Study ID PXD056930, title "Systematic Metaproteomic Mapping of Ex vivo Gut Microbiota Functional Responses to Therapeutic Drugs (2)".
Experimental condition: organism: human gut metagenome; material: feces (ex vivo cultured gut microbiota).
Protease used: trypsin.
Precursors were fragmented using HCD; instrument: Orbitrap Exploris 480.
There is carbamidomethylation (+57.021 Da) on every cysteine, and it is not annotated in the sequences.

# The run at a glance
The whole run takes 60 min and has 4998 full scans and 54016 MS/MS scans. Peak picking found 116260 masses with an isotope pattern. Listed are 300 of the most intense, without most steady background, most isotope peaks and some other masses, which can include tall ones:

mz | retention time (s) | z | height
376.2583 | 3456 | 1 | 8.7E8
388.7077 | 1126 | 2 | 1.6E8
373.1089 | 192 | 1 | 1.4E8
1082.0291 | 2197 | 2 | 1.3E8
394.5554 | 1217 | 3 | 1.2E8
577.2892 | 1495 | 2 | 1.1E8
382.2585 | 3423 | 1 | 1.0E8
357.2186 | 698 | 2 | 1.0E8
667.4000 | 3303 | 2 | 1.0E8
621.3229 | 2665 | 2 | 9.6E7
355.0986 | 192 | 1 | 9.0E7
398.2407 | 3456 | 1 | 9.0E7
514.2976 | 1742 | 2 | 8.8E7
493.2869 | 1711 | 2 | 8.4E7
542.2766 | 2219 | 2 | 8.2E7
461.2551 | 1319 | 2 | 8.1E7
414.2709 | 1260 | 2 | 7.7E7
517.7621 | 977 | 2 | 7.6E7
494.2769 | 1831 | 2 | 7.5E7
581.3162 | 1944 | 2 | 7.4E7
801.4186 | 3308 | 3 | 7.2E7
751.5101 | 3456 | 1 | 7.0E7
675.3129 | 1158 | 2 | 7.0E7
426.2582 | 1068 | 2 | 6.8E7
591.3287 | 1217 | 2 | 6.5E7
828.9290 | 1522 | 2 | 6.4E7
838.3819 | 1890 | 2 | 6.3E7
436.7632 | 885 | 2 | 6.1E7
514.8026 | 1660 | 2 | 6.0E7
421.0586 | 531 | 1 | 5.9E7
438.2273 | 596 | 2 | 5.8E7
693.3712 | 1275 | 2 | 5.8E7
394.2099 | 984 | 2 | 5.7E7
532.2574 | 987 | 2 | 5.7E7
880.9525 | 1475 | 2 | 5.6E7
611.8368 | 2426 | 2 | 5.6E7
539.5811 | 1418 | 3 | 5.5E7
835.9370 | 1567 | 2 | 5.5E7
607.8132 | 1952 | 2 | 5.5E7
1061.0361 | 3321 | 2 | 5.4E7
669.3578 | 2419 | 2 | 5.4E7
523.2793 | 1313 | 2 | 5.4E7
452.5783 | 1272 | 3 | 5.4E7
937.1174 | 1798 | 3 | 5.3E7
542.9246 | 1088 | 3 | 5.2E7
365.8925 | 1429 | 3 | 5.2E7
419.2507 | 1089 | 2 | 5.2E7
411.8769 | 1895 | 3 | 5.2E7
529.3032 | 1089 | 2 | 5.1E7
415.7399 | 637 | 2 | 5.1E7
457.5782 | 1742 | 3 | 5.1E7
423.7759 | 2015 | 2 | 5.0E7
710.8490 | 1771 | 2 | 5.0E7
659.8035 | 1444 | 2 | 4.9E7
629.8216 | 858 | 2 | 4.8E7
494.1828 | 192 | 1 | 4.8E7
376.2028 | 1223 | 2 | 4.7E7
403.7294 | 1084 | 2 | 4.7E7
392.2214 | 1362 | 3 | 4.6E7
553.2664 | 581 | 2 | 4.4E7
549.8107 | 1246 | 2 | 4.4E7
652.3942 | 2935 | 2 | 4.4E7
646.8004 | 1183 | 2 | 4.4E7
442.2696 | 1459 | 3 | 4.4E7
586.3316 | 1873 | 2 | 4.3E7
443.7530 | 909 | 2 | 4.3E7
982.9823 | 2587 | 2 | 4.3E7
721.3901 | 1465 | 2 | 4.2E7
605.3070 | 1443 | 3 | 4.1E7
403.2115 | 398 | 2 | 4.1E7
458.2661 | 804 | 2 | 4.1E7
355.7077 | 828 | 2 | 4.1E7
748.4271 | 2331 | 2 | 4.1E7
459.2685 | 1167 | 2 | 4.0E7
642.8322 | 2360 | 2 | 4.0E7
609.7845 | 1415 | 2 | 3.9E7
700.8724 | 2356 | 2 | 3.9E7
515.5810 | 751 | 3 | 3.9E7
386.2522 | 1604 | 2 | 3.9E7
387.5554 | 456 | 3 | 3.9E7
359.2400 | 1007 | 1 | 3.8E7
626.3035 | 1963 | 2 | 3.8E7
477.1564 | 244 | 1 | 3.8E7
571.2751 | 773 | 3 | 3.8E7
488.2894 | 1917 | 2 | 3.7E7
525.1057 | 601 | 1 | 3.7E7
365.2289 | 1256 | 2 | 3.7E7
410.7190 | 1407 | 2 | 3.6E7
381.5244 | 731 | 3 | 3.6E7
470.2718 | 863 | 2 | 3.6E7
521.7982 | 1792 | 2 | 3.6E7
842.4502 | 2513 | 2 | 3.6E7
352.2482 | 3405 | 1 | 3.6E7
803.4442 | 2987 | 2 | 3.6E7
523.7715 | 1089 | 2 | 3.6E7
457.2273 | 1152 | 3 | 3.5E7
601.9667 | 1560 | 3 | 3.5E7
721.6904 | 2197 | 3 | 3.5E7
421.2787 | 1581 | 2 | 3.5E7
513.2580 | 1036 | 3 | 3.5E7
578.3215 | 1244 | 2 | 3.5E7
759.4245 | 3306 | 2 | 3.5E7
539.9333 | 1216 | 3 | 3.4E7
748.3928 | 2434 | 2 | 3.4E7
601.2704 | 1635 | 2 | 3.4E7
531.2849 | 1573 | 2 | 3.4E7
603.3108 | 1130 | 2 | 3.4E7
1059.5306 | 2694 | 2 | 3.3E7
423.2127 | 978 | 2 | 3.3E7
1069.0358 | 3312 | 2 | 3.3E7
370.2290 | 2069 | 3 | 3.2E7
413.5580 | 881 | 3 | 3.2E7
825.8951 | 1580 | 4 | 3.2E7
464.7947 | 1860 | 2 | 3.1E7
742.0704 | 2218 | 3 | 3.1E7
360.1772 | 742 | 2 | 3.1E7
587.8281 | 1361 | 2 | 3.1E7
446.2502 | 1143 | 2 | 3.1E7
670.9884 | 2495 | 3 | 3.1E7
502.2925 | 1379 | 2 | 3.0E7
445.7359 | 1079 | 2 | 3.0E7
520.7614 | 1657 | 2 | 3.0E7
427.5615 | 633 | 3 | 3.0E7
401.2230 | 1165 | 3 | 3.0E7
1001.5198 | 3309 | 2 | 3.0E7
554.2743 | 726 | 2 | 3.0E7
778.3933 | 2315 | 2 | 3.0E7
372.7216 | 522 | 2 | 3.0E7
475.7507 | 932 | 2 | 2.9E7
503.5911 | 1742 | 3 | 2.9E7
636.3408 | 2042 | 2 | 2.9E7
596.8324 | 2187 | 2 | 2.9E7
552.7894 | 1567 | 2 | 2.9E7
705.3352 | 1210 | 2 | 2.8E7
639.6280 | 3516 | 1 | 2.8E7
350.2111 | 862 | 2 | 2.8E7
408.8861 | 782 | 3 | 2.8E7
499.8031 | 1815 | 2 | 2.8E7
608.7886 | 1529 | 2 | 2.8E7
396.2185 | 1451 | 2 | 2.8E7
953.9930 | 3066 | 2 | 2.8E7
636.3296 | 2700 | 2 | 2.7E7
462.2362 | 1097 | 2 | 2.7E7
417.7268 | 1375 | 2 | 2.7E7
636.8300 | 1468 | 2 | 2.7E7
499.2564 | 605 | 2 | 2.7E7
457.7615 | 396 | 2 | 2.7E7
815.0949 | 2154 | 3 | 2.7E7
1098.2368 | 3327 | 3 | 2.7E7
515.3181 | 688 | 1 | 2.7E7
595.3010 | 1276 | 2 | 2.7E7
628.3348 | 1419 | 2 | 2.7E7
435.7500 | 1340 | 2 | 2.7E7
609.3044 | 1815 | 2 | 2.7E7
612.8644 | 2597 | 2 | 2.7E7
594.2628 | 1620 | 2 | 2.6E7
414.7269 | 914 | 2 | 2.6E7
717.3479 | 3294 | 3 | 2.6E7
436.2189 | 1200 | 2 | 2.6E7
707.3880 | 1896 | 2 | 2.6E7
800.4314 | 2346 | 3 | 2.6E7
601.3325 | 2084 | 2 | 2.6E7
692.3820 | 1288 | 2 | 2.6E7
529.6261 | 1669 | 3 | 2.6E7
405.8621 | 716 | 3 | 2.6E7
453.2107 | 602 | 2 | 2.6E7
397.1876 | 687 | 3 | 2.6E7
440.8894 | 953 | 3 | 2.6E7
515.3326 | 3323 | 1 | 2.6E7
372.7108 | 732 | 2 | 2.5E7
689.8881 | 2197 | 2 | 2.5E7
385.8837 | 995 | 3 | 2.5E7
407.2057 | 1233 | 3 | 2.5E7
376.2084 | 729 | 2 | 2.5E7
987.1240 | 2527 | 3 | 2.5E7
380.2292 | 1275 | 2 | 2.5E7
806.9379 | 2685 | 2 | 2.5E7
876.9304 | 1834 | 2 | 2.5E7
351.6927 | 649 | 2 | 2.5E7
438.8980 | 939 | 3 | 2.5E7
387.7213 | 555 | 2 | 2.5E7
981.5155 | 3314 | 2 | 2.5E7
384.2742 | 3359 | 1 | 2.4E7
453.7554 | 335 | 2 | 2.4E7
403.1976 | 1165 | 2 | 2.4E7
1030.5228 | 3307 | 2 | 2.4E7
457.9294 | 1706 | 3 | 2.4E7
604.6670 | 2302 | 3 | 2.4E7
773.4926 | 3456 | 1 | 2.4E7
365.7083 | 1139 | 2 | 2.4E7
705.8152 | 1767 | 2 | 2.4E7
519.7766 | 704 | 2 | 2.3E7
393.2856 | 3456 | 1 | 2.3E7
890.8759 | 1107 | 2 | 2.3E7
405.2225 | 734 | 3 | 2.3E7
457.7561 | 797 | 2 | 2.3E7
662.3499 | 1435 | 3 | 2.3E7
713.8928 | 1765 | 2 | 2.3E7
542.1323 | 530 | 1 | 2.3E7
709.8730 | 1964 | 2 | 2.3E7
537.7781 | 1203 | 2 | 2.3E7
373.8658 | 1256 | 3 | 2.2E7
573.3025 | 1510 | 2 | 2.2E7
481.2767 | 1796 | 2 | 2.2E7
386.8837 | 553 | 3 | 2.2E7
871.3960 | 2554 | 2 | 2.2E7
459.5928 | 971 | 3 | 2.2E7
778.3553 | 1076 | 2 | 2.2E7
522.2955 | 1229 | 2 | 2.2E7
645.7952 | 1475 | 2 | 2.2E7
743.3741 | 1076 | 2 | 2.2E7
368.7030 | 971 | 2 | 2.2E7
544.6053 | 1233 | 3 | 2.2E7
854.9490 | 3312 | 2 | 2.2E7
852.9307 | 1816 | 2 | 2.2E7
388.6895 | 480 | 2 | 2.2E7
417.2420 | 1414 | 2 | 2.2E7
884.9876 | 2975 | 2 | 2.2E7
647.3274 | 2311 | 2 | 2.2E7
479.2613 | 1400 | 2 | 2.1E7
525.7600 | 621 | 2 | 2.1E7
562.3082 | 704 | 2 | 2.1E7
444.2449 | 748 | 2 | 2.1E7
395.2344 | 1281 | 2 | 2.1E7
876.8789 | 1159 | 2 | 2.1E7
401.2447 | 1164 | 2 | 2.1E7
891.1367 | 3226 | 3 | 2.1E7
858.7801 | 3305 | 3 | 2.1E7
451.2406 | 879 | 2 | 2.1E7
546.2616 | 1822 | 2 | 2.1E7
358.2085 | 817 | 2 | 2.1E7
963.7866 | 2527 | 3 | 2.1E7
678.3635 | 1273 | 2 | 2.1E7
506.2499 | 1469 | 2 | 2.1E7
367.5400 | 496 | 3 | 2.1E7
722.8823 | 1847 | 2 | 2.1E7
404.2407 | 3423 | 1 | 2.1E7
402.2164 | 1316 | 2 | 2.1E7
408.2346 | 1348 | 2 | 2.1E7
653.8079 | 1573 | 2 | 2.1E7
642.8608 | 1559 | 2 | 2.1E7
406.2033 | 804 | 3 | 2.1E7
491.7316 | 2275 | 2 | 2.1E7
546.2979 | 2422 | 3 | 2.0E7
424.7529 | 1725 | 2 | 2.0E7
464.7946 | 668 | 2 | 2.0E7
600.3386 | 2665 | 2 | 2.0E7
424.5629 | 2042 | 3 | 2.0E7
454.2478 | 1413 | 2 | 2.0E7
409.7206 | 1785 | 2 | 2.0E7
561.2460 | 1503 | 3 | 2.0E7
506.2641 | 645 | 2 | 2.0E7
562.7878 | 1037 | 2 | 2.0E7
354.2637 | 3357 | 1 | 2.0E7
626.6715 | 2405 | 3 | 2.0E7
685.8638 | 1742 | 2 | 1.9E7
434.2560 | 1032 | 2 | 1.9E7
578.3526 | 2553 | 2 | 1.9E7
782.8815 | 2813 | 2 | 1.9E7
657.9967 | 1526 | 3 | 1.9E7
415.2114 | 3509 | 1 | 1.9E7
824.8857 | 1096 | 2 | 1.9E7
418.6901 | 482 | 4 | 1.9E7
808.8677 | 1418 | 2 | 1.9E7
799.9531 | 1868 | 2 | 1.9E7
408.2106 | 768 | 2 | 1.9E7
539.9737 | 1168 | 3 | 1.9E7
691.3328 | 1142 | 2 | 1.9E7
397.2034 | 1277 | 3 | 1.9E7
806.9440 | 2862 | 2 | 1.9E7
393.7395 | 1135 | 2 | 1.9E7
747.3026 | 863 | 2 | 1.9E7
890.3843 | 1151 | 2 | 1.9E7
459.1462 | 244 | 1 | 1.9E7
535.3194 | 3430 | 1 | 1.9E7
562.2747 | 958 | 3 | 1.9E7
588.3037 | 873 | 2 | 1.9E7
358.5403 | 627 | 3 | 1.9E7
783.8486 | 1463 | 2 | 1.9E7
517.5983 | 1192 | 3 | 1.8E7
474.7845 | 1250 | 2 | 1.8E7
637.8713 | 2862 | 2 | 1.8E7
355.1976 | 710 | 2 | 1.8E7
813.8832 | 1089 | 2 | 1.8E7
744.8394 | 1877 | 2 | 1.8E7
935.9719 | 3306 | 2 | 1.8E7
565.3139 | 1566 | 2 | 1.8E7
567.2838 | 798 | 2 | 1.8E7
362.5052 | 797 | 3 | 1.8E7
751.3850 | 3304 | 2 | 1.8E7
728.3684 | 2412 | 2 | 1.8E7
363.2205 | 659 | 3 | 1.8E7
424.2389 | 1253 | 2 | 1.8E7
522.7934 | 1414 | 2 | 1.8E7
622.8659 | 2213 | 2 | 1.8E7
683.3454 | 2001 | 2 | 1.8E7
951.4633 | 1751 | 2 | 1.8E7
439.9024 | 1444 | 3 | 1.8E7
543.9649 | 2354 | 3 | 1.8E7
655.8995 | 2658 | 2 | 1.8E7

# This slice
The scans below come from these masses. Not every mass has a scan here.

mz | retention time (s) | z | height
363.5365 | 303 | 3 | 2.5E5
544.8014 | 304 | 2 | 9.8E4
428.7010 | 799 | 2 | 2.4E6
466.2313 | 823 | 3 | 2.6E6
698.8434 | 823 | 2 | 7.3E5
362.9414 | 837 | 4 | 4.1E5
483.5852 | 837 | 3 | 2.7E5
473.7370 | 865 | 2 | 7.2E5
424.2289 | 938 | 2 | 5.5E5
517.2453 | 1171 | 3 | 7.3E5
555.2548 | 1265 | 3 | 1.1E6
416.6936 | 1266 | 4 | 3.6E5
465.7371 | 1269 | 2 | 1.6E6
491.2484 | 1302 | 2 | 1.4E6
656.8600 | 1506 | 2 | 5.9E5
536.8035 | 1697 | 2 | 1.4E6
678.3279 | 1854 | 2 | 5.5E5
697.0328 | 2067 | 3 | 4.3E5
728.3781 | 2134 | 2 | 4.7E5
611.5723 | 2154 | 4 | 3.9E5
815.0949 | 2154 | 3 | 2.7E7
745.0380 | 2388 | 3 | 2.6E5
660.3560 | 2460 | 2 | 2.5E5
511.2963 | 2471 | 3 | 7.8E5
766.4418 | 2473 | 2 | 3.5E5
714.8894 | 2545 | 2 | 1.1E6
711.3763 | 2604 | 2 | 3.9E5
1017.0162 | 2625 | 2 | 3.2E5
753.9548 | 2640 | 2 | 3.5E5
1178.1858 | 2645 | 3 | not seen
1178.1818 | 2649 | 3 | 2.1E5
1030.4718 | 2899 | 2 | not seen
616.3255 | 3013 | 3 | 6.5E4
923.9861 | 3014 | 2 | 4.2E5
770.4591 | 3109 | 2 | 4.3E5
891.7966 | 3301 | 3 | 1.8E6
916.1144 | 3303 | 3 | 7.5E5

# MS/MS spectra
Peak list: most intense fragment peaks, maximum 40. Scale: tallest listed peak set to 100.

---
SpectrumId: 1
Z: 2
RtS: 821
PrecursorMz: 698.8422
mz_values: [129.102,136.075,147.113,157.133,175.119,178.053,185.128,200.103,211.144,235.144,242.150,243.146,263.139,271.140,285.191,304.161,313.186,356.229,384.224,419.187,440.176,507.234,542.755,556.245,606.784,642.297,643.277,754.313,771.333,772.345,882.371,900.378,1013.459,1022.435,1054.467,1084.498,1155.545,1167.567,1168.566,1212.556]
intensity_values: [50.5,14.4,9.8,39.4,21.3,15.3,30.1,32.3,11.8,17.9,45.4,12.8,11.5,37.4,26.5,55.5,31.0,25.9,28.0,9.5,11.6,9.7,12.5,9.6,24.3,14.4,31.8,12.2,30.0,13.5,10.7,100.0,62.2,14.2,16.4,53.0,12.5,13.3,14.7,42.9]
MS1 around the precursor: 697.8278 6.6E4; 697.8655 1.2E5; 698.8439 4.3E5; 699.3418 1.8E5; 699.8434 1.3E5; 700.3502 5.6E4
Peak assignments: 175.119 y(1), 304.161 y(2), 419.187 y(3), 556.245 y(4), 643.277 y(5), 771.333 y(6), 900.378 y(7), 1013.459 y(8), 507.234 y(8)^2, 1084.498 y(9), 542.755 y(9)^2, 1155.545 y(10), 1212.556 y(11), 606.784 y(11)^2, 642.297 y(12)^2, 185.128 b(2), 242.150 b(3), 313.186 b(4), 384.224 b(5), 754.313 y(6)-NH3, 882.371 y(7)-H2O, 157.133 a(2), 285.191 a(4), 356.229 a(5), 200.103 int(AGA), 271.140 int(AGAA)
Best hit: LAGAAIEQSHDER, 99%

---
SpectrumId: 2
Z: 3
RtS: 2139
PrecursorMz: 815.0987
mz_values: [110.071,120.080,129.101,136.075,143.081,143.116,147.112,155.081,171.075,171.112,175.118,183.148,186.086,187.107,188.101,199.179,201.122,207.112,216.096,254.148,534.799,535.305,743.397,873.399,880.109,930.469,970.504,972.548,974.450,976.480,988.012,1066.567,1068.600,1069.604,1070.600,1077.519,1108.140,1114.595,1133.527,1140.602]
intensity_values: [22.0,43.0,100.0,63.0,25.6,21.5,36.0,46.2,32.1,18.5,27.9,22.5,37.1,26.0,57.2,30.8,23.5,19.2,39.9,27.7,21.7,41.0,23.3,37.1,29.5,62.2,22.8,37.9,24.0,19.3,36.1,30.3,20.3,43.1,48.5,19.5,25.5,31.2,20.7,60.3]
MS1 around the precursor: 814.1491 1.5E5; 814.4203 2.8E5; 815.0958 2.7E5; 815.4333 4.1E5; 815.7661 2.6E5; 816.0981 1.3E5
Peak assignments: 147.112 y(1), 1140.602 y(10), 988.012 y(19)^2, 1114.595 y(22)^2, 743.397 y(22)^3, 216.096 b(2), 930.469 b(10), 970.504 b(20)^2, 129.101 y(1)-H2O, 188.101 a(2), 254.148 int(PGV), 120.080 Imm-F
Best hit: NTPGVTGFVGSGTKPIPLTDEEVK, 90%

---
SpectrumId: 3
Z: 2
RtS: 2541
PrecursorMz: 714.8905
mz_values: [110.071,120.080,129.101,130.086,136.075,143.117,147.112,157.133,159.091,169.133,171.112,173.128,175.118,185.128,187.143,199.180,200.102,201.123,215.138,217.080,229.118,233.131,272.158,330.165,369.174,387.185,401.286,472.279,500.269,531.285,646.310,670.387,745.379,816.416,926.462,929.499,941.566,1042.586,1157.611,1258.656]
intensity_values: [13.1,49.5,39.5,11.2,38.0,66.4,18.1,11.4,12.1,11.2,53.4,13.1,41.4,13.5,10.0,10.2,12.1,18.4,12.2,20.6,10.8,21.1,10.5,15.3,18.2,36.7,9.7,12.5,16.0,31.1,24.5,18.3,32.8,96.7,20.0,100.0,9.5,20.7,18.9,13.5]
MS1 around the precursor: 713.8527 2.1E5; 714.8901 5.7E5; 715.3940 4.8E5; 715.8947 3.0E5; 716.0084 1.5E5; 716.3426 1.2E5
Peak assignments: 175.118 y(1), 531.285 y(4), 646.310 y(5), 745.379 y(6), 816.416 y(7), 929.499 y(8), 1042.586 y(9), 1157.611 y(10), 1258.656 y(11), 171.112 b(2), 272.158 b(3), 387.185 b(4), 500.269 b(5), 369.174 b(4)-H2O, 143.117 a(2), 157.133 int(IA-CO), 185.128 int(IA), 187.143 int(IT-CO), 201.123 int(DI-CO), 215.138 int(IT), 217.080 int(TD), 229.118 int(DI), 330.165 int(ITD)
Best hit: GITDIIAVDNLER, 99%

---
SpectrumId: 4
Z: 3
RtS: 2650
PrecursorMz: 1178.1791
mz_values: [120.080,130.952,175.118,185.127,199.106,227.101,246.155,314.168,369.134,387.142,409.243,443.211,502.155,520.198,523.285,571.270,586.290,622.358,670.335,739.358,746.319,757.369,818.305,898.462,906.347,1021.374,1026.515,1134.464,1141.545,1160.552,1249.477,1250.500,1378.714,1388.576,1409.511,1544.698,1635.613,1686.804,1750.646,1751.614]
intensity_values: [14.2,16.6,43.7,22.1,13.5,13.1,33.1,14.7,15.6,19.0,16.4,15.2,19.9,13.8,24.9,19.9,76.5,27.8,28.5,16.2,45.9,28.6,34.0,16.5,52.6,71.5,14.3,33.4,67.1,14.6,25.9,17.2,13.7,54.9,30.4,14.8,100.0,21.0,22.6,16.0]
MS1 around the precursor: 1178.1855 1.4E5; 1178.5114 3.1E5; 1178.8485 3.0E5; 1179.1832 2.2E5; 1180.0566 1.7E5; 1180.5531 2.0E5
Peak assignments: 175.118 y(1), 246.155 y(2), 586.290 y(5), 746.319 y(6), 906.347 y(7), 1021.374 y(8), 1134.464 y(9), 1249.477 y(10), 1409.511 y(11), 1635.613 y(13), 818.305 y(13)^2, 1750.646 y(14), 1388.576 y(23)^2, 185.127 b(2), 314.168 b(3), 443.211 b(4), 571.270 b(5), 670.335 b(6), 757.369 b(7), 1378.714 b(13), 739.358 b(7)-H2O, 199.106 int(PT), 227.101 int(PE), 409.243 int(PPTI), 502.155 int(DPEC), 520.198 int(FEQD), 523.285 int(PPTIN), 120.080 Imm-F
Best hit: ALEEQVSPPTINVFEQDPECDIDCCPNEAR, 99%

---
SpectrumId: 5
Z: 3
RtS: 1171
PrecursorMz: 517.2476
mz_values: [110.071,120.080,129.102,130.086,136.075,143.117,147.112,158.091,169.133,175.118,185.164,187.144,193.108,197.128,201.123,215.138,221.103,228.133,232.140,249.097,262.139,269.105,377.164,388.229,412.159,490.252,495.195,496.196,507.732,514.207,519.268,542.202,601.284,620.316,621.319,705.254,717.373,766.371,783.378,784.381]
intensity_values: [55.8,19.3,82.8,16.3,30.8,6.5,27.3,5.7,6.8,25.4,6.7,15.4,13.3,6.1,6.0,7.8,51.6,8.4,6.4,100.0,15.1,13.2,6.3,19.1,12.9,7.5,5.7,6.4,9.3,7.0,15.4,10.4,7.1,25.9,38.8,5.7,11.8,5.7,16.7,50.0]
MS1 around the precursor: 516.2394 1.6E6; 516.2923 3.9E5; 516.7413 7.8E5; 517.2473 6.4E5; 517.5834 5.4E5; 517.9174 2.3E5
Peak assignments: 147.112 y(1), 262.139 y(2), 377.164 y(3), 490.252 y(4), 717.373 y(6), 269.105 b(2), 542.202 b(5), 705.254 b(6), 129.102 y(1)-H2O, 130.086 y(1)-NH3, 601.284 y(5)-NH3, 514.207 a(5), 110.071 Imm-H, 136.075 Imm-Y
Best hit: HMGTDYKVQIDDK, 99%

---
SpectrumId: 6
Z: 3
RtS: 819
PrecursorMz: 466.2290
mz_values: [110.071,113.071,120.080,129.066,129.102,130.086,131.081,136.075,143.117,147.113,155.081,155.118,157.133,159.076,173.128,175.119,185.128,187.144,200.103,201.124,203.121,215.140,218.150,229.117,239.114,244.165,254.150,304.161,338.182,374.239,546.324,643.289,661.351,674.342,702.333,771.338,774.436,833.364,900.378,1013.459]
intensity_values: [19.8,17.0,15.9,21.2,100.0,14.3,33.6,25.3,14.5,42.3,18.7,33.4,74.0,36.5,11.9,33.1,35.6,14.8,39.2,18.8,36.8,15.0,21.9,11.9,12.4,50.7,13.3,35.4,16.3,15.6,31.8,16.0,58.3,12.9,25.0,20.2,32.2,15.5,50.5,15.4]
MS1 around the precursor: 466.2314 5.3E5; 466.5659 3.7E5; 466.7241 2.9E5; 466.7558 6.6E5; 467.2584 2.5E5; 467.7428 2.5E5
The same neutral mass as scan 1, in a different charge state and at about the same time. Shared peaks include scan 1's b(2), y(1), y(2), y(6), y(7) and y(8).
Peak assignments: 175.119 y(1), 304.161 y(2), 771.338 y(6), 900.378 y(7), 1013.459 y(8), 185.128 b(2), 157.133 a(2), 200.103 int(AGA), 110.071 Imm-H
Best hit: LAGAAIEQSHDER, 90%

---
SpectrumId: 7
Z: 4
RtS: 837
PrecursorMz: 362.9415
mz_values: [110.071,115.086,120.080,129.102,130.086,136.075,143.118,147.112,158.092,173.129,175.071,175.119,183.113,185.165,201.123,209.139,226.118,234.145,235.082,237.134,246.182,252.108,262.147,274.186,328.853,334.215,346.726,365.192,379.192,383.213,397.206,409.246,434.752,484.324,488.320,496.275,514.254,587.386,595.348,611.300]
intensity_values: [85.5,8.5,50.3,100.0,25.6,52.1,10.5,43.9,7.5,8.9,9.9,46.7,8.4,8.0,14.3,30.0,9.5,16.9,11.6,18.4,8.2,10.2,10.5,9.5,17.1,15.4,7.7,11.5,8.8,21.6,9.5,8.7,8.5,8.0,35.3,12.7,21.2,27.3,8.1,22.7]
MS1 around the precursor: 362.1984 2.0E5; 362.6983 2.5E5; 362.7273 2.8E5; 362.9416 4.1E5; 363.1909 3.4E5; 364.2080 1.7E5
Peak assignments: 175.119 y(1), 383.213 y(3), 514.254 y(4), 379.192 y(6)^2, 365.192 b(3), 158.092 y(1)-NH3, 110.071 Imm-H
Best hit: LNHLVDDKMHAR, 99%

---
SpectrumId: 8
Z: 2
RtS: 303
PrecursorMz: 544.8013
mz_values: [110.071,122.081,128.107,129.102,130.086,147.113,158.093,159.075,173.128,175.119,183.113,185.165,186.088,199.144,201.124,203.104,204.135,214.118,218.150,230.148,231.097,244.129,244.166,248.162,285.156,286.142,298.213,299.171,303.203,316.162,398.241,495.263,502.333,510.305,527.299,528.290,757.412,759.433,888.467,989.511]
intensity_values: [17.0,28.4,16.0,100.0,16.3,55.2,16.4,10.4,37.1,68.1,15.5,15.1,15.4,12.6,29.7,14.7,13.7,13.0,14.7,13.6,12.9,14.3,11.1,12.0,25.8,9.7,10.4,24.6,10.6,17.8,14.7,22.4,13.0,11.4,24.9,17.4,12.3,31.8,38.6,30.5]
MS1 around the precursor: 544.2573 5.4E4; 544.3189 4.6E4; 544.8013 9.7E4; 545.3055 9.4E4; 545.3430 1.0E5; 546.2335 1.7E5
Peak assignments: 147.113 y(1), 502.333 y(5), 759.433 y(7), 888.467 y(8), 989.511 y(9), 495.263 y(9)^2, 201.124 b(2), 129.102 y(1)-H2O, 130.086 y(1)-NH3, 183.113 b(2)-H2O, 173.128 a(2)
Best hit: VTEEQGAVKK, 99%

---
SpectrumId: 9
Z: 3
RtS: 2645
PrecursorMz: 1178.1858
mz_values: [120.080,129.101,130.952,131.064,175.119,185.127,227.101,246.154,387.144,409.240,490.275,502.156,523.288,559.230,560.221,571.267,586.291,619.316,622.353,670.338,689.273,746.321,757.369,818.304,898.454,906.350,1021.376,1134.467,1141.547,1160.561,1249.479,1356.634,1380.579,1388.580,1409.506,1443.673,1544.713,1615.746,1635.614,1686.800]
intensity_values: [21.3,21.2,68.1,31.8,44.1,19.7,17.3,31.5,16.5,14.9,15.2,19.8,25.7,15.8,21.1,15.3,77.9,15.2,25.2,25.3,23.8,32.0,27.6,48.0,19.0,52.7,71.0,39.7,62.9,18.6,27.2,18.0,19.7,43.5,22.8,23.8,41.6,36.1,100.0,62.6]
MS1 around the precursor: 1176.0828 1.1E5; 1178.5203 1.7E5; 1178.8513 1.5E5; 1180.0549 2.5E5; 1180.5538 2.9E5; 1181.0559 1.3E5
Same precursor as scan 4 and at about the same time. Shared peaks include scan 4's y(7), y(8), y(9), y(10), y(11), y(13), y(13)^2 and y(23)^2.
Peak assignments: 175.119 y(1), 246.154 y(2), 586.291 y(5), 746.321 y(6), 906.350 y(7), 1021.376 y(8), 1134.467 y(9), 1249.479 y(10), 1409.506 y(11), 1635.614 y(13), 818.304 y(13)^2, 1388.580 y(23)^2, 185.127 b(2), 571.267 b(5), 670.338 b(6), 757.369 b(7), 227.101 int(PE), 409.240 int(PPTI), 502.156 int(DPEC), 523.288 int(PPTIN), 622.353 int(PPTINV), 120.080 Imm-F
Best hit: ALEEQVSPPTINVFEQDPECDIDCCPNEAR, 90%

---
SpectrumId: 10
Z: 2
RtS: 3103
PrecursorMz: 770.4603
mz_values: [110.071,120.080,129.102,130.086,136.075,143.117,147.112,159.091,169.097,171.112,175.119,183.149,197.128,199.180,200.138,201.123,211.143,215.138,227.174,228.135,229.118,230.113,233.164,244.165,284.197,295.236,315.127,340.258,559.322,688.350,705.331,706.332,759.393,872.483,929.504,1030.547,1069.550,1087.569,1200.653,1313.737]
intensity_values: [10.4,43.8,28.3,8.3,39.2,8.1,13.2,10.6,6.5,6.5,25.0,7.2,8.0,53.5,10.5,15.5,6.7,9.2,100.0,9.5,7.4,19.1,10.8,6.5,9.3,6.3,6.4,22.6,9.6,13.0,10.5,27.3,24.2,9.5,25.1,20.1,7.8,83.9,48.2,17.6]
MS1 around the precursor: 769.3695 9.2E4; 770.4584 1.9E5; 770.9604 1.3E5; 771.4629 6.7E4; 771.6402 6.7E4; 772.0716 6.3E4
Peak assignments: 175.119 y(1), 559.322 y(5), 759.393 y(7), 872.483 y(8), 929.504 y(9), 1030.547 y(10), 1087.569 y(11), 1200.653 y(12), 1313.737 y(13), 227.174 b(2), 340.258 b(3), 1069.550 y(11)-H2O, 199.180 a(2), 143.117 int(LG-CO), 171.112 int(LG), 284.197 int(ILG)
Best hit: LLILGTGLAEAALER, 99%

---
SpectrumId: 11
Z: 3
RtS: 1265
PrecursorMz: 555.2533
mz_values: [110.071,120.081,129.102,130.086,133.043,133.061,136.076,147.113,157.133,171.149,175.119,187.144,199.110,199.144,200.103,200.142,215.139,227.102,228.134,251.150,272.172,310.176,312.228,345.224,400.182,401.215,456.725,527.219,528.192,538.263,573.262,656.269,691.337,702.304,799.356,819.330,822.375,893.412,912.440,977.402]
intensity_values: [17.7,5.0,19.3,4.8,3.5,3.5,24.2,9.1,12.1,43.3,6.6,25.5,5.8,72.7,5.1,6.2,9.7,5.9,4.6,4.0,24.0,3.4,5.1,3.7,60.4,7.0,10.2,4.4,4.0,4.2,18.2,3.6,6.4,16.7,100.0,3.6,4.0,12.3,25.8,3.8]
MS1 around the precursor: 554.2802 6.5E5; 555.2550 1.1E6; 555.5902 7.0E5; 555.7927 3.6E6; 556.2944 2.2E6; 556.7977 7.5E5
Peak assignments: 147.113 y(1), 310.176 y(2), 656.269 y(5), 819.330 y(6), 977.402 y(8), 129.102 y(1)-H2O, 130.086 y(1)-NH3, 157.133 a(2), 110.071 Imm-H, 133.043 Imm-C(cam), 136.076 Imm-Y
Best hit: ALHLDHGTYEGCYK, 90%

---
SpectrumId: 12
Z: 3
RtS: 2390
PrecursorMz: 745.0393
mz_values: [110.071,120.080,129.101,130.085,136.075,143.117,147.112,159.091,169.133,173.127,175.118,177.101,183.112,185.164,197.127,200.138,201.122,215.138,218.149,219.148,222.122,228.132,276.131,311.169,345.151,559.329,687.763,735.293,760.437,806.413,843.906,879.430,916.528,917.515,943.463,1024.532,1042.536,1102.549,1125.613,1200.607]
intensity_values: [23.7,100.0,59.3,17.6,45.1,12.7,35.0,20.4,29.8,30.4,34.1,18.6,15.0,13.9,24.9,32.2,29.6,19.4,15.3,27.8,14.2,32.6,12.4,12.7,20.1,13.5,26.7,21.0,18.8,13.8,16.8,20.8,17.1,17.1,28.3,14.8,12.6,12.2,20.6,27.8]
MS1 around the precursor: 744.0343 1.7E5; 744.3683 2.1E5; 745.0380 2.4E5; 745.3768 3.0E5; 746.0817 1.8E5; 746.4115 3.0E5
Peak assignments: 175.118 y(1), 806.413 y(7), 943.463 y(8), 1042.536 y(9), 1200.607 y(11), 843.906 y(17)^2, 879.430 y(18)^2, 276.131 b(3), 1024.532 y(9)-H2O, 345.151 b(4)-H2O, 110.071 Imm-H, 120.080 Imm-F
Best hit: GAFSIAGGGDTVSAVHQFGIADR, 90%

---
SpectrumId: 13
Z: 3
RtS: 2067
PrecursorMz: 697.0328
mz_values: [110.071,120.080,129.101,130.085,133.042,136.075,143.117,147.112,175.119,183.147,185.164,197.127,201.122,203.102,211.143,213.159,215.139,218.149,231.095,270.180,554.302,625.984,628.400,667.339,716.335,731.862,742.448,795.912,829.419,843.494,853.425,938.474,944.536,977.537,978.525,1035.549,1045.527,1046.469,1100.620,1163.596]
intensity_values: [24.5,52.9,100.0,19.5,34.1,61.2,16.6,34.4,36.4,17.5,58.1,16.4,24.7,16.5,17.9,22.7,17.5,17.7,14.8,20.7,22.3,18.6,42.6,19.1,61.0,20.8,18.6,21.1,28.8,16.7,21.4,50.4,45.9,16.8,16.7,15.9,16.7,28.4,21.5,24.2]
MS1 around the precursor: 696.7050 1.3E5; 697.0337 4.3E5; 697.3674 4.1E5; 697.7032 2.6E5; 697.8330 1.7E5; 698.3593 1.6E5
Peak assignments: 147.112 y(1), 218.149 y(2), 628.400 y(6), 742.448 y(7), 843.494 y(8), 944.536 y(9), 1100.620 y(11), 716.335 b(7), 829.419 b(8), 1046.469 b(10), 129.101 y(1)-H2O, 130.085 y(1)-NH3, 201.122 y(2)-NH3, 270.180 int(GVI), 133.042 Imm-C(cam)
Best hit: KANDMGVICGVTTNPSLIAK, 99%

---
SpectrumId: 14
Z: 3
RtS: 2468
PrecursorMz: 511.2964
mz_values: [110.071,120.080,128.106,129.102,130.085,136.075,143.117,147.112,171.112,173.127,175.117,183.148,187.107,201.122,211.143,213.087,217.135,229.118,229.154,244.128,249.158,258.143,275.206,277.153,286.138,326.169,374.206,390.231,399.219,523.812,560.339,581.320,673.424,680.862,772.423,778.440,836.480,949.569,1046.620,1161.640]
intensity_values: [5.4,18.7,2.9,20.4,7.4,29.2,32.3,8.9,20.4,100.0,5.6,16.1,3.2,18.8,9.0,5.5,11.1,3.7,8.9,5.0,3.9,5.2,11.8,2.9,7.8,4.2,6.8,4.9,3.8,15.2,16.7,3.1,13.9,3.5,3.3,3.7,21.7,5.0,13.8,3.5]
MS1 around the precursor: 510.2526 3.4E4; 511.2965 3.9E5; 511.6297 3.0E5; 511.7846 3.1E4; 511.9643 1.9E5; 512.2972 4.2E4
Peak assignments: 147.112 y(1), 275.206 y(2), 390.231 y(3), 560.339 y(5), 673.424 y(6), 836.480 y(7), 949.569 y(8), 1046.620 y(9), 523.812 y(9)^2, 1161.640 y(10), 581.320 y(10)^2, 201.122 b(2), 258.143 b(3), 129.102 y(1)-H2O, 130.085 y(1)-NH3, 187.107 y(3)-NH3^2, 173.127 a(2), 143.117 int(LG-CO), 171.112 int(LG), 183.148 int(PI-CO), 211.143 int(PI), 213.087 int(DP), 229.118 int(LD), 244.128 int(DK), 249.158 int(IY-CO), 277.153 int(IY), 286.138 int(GLD), 326.169 int(LDP), 374.206 int(PIY), 399.219 int(LGLD), 136.075 Imm-Y
Best hit: SLGLDPIYLGIDKK, 99%

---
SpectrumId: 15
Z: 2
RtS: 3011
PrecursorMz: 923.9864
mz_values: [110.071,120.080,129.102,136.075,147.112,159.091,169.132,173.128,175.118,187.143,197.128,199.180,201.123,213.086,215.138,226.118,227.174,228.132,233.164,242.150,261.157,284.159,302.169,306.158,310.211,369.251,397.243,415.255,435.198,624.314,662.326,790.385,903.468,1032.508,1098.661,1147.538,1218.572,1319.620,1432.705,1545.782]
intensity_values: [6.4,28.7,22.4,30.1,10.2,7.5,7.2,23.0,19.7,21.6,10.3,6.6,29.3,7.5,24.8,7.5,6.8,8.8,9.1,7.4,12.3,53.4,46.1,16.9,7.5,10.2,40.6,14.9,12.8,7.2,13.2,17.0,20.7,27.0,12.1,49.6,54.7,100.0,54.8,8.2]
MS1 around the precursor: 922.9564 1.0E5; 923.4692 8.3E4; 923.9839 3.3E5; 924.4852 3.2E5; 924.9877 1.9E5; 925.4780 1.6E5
Peak assignments: 175.118 y(1), 306.158 y(2), 435.198 y(3), 662.326 y(5), 790.385 y(6), 903.468 y(7), 1032.508 y(8), 1147.538 y(9), 1218.572 y(10), 1319.620 y(11), 1432.705 y(12), 1545.782 y(13), 201.123 b(2), 302.169 b(3), 415.255 b(4), 284.159 b(3)-H2O, 397.243 b(4)-H2O, 173.128 a(2), 187.143 int(LT-CO), 197.128 int(LT-H2O), 199.180 int(IL-CO), 215.138 int(LT), 227.174 int(IL), 228.132 int(NL), 242.150 int(LQ)
Best hit: SLTILTADELQNLEMR, 99%

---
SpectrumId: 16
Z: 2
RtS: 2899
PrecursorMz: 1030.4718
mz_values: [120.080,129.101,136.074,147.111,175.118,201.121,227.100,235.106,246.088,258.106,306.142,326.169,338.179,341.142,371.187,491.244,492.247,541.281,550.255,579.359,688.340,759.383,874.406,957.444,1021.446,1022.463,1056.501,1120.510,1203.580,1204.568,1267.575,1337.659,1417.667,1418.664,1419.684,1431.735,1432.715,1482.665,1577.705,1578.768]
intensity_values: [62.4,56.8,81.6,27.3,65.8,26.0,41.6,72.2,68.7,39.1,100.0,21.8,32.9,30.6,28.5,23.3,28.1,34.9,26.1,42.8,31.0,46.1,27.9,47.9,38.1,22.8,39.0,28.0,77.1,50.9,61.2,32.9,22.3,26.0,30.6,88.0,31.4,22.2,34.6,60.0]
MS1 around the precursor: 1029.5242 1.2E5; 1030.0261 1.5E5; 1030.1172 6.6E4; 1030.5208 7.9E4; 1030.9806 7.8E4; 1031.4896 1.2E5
Peak assignments: 175.118 y(1), 541.281 y(5), 688.340 y(6), 759.383 y(7), 874.406 y(8), 1021.446 y(9), 1120.510 y(10), 1267.575 y(11), 235.106 b(2), 306.142 b(3), 957.444 y(9)-CH4SO, 1203.580 y(11)-CH4SO, 1417.667 y(13)-CH4SO, 1577.705 y(14)-CH4SO, 120.080 Imm-F, 136.074 Imm-Y, 1418.664 y(13)-CH4SO+i
Best hit: YAALCDVFVM[+15.9949]DAFGTAHR, 99%

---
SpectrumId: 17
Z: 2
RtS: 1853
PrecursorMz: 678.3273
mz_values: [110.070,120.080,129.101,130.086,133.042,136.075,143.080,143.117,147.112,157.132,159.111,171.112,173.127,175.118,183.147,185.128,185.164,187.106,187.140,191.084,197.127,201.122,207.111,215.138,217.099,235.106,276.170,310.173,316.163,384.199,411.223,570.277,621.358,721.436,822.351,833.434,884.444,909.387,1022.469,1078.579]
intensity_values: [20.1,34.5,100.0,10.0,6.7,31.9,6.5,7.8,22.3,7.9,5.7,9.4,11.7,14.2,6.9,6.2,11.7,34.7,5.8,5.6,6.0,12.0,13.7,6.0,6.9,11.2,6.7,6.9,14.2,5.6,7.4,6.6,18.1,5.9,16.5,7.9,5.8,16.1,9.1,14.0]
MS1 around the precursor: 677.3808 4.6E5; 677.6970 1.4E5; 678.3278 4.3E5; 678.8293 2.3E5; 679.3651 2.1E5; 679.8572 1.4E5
Peak assignments: 147.112 y(1), 310.173 y(2), 822.351 y(7), 909.387 y(8), 1022.469 y(9), 235.106 b(2), 129.101 y(1)-H2O, 130.086 y(1)-NH3, 316.163 b(3)-H2O, 207.111 a(2), 120.080 Imm-F, 136.075 Imm-Y
Best hit: FSVLSPDNDAYK, 99%

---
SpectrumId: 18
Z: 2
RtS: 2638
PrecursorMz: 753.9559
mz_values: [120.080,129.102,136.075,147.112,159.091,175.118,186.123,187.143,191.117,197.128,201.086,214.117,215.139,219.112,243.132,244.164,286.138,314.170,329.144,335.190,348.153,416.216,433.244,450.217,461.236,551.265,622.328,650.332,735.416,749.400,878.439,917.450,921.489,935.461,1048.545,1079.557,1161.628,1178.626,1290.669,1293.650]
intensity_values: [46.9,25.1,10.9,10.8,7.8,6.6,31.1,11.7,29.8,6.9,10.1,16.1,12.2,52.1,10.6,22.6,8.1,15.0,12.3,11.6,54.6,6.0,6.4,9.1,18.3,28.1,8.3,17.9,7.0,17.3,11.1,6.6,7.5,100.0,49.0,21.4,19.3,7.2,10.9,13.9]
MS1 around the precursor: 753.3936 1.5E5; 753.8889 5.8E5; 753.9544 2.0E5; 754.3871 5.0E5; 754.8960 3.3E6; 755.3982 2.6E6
Peak assignments: 147.112 y(1), 244.164 y(2), 129.102 y(1)-H2O, 622.328 b(6)-H2O, 120.080 Imm-F
Best hit: [-17.0265]-QFGKPVQVGIIIPK, 60%
Probably co-isolated: NVDVGTWIAGVGYR, 2+, precursor 753.89. Ions: 175.118 y(1), 214.117 b(2), 329.144 b(3), 735.416 y(7), 921.489 y(8), 1079.557 y(10), 1178.626 y(11), 1293.650 y(12)

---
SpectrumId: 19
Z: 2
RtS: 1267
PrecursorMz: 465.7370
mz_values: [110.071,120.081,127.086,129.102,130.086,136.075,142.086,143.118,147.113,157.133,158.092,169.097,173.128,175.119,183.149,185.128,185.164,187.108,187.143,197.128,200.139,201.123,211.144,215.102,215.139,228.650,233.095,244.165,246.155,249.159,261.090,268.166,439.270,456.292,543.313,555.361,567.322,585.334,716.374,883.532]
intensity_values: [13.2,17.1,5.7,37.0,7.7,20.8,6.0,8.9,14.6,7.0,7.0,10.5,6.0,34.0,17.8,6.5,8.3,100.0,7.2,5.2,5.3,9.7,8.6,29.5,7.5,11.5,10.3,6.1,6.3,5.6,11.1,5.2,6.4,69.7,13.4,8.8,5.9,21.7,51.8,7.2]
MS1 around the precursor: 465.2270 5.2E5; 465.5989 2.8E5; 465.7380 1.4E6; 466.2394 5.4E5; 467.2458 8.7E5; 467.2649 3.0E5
Peak assignments: 175.119 y(1), 246.155 y(2), 456.292 y(4), 228.650 y(4)^2, 585.334 y(5), 716.374 y(6), 215.102 b(2), 158.092 y(1)-NH3, 439.270 y(4)-NH3, 567.322 y(5)-H2O, 187.108 a(2), 157.133 int(IA-CO), 183.149 int(PI-CO), 185.128 int(IA), 211.144 int(PI), 233.095 int(ME-CO), 261.090 int(ME)
Best hit: DVMEPIAR, 99%

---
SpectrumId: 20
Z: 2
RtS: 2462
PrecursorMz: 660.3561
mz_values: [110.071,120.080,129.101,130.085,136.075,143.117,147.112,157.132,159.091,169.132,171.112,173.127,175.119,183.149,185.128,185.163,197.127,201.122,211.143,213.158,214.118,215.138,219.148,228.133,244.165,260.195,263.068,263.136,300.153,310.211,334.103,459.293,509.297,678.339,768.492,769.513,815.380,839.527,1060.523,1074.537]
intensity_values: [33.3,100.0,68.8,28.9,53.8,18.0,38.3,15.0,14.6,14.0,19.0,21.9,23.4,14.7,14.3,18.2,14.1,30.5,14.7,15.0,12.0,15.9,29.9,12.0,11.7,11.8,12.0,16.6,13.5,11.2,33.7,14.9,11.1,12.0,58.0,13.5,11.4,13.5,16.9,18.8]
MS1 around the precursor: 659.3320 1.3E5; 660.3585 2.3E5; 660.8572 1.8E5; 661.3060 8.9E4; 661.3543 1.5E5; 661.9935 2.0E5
Peak assignments: 147.112 y(1), 260.195 y(2), 459.293 y(4), 768.492 y(7), 839.527 y(8), 334.103 b(3), 129.101 y(1)-H2O, 130.085 y(1)-NH3, 310.211 int(PLV), 120.080 Imm-F
Best hit: ADM[+15.9949]FAPLVAQLK, 99%

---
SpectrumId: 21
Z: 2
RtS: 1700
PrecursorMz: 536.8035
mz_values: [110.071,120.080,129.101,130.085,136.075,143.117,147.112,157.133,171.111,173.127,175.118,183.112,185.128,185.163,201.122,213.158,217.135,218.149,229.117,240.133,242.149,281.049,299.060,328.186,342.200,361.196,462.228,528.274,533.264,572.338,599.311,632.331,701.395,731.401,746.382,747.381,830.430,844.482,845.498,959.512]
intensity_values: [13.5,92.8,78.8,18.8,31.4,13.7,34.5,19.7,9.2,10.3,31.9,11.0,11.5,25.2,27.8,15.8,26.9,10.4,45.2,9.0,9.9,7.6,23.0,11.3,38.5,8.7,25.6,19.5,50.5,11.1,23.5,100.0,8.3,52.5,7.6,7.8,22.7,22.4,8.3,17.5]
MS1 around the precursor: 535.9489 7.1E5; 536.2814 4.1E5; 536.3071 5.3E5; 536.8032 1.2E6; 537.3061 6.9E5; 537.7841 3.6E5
Peak assignments: 175.118 y(1), 462.228 y(4), 533.264 y(5), 632.331 y(6), 731.401 y(7), 844.482 y(8), 959.512 y(9), 229.117 b(2), 342.200 b(3), 201.122 a(2), 143.117 int(VA-CO), 171.111 int(VA), 185.163 int(LV-CO), 213.158 int(LV), 328.186 int(DLV)
Best hit: LDLVVAGTER, 99%

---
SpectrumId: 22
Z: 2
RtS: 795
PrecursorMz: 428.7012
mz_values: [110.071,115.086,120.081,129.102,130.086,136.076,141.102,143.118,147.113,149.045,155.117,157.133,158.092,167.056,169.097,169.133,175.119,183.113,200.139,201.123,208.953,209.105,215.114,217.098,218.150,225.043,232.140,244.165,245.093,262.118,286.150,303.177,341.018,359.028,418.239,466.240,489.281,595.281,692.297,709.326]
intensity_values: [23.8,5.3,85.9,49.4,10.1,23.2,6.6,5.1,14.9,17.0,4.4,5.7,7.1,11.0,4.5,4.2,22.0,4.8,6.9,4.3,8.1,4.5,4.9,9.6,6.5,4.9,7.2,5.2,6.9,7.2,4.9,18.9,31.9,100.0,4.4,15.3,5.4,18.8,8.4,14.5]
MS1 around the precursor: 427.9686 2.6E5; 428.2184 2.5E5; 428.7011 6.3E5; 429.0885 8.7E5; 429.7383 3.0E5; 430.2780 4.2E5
Peak assignments: 175.119 y(1), 232.140 y(2), 303.177 y(3), 466.240 y(4), 595.281 y(5), 709.326 y(6), 262.118 b(2), 158.092 y(1)-NH3, 215.114 y(2)-NH3, 286.150 y(3)-NH3, 692.297 y(6)-NH3, 245.093 b(2)-NH3, 120.081 Imm-F, 136.076 Imm-Y
Best hit: FNEYAGR, 99%

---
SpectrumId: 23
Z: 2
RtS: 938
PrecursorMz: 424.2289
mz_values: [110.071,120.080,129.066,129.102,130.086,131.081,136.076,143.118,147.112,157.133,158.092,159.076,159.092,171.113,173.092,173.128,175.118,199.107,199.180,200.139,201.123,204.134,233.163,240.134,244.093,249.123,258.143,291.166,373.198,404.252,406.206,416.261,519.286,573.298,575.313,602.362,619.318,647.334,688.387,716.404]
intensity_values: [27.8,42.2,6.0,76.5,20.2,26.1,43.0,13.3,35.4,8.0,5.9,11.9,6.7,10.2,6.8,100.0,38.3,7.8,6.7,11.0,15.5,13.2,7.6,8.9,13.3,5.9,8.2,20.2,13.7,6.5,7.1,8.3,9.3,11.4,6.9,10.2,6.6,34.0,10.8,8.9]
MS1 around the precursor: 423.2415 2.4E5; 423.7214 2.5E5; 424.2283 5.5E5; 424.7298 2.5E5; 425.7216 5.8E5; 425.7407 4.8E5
Peak assignments: 147.112 y(1), 204.134 y(2), 291.166 y(3), 404.252 y(4), 647.334 y(7), 201.123 b(2), 258.143 b(3), 129.102 y(1)-H2O, 130.086 y(1)-NH3, 240.134 b(3)-H2O, 173.128 a(2), 244.093 int(GAD)
Best hit: SIGADISGK, 99%

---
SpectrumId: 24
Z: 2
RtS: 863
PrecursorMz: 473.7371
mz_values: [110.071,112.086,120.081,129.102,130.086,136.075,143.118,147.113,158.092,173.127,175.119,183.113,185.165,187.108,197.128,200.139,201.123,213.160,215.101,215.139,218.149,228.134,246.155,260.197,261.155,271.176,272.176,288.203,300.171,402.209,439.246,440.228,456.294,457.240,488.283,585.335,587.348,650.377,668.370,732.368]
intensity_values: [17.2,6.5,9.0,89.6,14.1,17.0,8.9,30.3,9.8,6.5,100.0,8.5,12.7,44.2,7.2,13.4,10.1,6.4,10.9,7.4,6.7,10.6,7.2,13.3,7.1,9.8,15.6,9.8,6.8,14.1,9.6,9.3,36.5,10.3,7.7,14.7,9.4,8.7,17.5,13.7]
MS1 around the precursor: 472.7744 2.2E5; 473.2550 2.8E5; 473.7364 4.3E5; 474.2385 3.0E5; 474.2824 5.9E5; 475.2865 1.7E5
Compared with scan 19, this peptide measures about 16.00 Da heavier. The peaks in common include that scan's b(2), y(1), y(2), y(4) and y(5). Shifted by that mass: scan 19's y(6) to 732.368.
Peak assignments: 175.119 y(1), 246.155 y(2), 456.294 y(4), 585.335 y(5), 732.368 y(6), 215.101 b(2), 158.092 y(1)-NH3, 668.370 y(6)-CH4SO, 187.108 a(2), 112.086 Imm-R-NH3
Best hit: DVM[+15.9949]EPIAR, 99%

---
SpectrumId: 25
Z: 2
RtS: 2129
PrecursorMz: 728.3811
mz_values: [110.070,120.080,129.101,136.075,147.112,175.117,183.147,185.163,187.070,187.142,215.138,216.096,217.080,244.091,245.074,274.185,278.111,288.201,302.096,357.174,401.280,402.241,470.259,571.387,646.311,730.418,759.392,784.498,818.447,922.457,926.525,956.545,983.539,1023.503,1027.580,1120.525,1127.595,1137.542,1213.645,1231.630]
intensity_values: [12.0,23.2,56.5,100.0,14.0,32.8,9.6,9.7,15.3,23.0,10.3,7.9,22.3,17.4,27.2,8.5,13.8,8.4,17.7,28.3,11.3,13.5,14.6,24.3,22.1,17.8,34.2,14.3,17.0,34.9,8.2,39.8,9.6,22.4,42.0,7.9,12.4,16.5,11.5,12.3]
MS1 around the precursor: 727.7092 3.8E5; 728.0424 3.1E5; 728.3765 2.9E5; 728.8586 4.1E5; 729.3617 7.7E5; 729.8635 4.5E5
Peak assignments: 175.117 y(1), 288.201 y(2), 401.280 y(3), 571.387 y(5), 784.498 y(7), 956.545 y(9), 1027.580 y(10), 244.091 b(2), 470.259 y(9)-NH3^2, 216.096 a(2)
Best hit: DQGQAGDNVGILLR, 99%

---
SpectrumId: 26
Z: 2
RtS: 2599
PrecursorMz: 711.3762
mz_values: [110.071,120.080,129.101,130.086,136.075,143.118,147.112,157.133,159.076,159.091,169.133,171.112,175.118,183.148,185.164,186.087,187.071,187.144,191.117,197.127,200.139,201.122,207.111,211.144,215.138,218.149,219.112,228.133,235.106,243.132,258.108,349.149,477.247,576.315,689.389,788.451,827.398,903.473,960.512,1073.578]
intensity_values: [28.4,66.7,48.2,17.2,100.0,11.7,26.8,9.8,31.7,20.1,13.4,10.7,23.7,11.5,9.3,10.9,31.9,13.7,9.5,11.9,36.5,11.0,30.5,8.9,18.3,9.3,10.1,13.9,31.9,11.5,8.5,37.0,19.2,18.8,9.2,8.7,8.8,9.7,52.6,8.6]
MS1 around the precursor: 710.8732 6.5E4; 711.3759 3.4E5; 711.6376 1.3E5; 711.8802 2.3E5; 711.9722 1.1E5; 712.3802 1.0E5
Peak assignments: 147.112 y(1), 477.247 y(4), 576.315 y(5), 960.512 y(9), 235.106 b(2), 349.149 b(3), 129.101 y(1)-H2O, 130.086 y(1)-NH3, 207.111 a(2), 136.075 Imm-Y
Best hit: YANIGDVIVCAVK, 98%

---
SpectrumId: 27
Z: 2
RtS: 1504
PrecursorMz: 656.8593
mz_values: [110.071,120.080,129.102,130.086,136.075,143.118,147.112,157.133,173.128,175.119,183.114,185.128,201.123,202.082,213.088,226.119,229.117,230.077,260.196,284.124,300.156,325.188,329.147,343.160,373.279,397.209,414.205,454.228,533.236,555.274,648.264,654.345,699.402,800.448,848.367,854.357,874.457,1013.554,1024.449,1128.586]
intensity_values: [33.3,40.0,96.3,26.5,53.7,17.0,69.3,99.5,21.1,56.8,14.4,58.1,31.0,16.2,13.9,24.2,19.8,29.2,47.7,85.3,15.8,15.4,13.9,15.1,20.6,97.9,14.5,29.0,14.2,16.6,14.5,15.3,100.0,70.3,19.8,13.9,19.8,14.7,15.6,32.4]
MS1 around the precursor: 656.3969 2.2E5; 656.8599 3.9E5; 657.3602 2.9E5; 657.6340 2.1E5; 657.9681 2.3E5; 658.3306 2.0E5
Peak assignments: 147.112 y(1), 699.402 y(6), 800.448 y(7), 1013.554 y(9), 1128.586 y(10), 185.128 b(2), 300.156 b(3), 129.102 y(1)-H2O, 130.086 y(1)-NH3, 157.133 a(2), 325.188 int(PQV), 329.147 int(DNV), 343.160 int(LDN), 454.228 int(PQVE)
Best hit: ALDNVTPQVEVK, 99%

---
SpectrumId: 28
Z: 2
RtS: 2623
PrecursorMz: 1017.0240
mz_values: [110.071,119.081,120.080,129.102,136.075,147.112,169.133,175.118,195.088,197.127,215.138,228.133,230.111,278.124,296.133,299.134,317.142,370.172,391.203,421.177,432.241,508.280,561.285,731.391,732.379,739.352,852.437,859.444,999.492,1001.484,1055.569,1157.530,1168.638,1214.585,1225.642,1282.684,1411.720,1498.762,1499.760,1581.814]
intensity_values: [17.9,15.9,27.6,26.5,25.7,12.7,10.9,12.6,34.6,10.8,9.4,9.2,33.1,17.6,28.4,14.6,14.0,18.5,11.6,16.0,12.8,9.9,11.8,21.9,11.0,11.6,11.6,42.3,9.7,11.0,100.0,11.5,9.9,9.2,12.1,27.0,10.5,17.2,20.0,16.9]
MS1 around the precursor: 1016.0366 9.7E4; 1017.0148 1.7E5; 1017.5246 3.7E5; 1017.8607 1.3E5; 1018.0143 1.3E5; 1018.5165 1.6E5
Peak assignments: 147.112 y(1), 432.241 y(4), 561.285 y(5), 731.391 y(7), 859.444 y(9), 1055.569 y(11), 1168.638 y(12), 1282.684 y(14), 1411.720 y(15), 1498.762 y(16), 230.111 b(2), 317.142 b(3), 129.102 y(1)-H2O, 299.134 b(3)-H2O, 370.172 b(4)-H2O, 1157.530 b(12)-NH3, 169.133 int(PV-CO), 197.127 int(PV), 228.133 int(GGL), 120.080 Imm-F, 1499.760 y(16)+i
Best hit: TQSAFSEGGLPVGAGLEDLGK, 90%

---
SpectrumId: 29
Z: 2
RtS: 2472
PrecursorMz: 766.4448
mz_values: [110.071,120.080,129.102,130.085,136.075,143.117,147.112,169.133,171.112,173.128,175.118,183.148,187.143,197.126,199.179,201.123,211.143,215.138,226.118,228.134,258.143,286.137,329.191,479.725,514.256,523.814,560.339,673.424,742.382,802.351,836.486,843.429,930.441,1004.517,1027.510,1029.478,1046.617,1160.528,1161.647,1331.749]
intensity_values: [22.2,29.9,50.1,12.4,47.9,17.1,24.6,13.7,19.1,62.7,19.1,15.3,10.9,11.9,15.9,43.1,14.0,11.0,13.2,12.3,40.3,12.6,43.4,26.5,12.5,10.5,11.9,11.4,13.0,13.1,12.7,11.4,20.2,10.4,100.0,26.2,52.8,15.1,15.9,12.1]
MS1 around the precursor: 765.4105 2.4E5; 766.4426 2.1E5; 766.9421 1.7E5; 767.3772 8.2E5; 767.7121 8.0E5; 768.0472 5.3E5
The same neutral mass as scan 14, in a different charge state and at about the same time. Recurring here: scan 14's b(3), y(1), y(5), y(6), y(7), y(9), y(9)^2 and y(10).
Peak assignments: 147.112 y(1), 560.339 y(5), 673.424 y(6), 836.486 y(7), 1046.617 y(9), 523.814 y(9)^2, 1161.647 y(10), 1331.749 y(12), 201.123 b(2), 258.143 b(3), 129.102 y(1)-H2O, 130.085 y(1)-NH3, 173.128 a(2), 286.137 int(GLD), 136.075 Imm-Y
Best hit: SLGLDPIYLGIDKK, 90%
Probably co-isolated: CDKPVAMVGAMLPSTGLGADGPR, 3+, precursor 767.38. Ions: 175.118 y(1), 329.191 y(3), 742.382 y(8), 802.351 b(7), 843.429 y(9), 1027.510 y(11), 1029.478 b(10), 1160.528 b(11)

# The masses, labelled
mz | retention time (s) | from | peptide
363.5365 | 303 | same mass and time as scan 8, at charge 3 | VTEEQGAVKK
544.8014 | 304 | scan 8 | VTEEQGAVKK
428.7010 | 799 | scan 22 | FNEYAGR
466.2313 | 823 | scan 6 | LAGAAIEQSHDER
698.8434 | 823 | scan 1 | LAGAAIEQSHDER
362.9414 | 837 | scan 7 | LNHLVDDKMHAR
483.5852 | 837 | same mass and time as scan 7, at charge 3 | LNHLVDDKMHAR
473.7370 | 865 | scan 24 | DVM[+15.9949]EPIAR
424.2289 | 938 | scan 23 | SIGADISGK
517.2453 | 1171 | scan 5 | HMGTDYKVQIDDK
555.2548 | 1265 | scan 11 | ALHLDHGTYEGCYK
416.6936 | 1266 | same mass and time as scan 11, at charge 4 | ALHLDHGTYEGCYK
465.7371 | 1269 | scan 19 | DVMEPIAR
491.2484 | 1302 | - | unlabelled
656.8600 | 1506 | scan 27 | ALDNVTPQVEVK
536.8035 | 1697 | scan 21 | LDLVVAGTER
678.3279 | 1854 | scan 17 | FSVLSPDNDAYK
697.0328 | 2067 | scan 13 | KANDMGVICGVTTNPSLIAK
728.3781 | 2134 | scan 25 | DQGQAGDNVGILLR
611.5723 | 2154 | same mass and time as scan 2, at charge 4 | NTPGVTGFVGSGTKPIPLTDEEVK
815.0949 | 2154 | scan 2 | NTPGVTGFVGSGTKPIPLTDEEVK
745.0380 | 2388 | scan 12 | GAFSIAGGGDTVSAVHQFGIADR
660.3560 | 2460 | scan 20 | ADM[+15.9949]FAPLVAQLK
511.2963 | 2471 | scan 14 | SLGLDPIYLGIDKK
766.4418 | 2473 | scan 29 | SLGLDPIYLGIDKK
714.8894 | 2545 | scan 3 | GITDIIAVDNLER
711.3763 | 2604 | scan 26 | YANIGDVIVCAVK
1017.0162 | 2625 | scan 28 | TQSAFSEGGLPVGAGLEDLGK
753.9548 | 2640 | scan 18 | [-17.0265]-QFGKPVQVGIIIPK (uncertain)
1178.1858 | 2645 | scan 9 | ALEEQVSPPTINVFEQDPECDIDCCPNEAR
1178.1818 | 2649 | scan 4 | ALEEQVSPPTINVFEQDPECDIDCCPNEAR
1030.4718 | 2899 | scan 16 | YAALCDVFVM[+15.9949]DAFGTAHR
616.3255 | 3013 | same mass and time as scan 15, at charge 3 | SLTILTADELQNLEMR
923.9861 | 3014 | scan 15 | SLTILTADELQNLEMR
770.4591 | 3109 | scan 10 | LLILGTGLAEAALER
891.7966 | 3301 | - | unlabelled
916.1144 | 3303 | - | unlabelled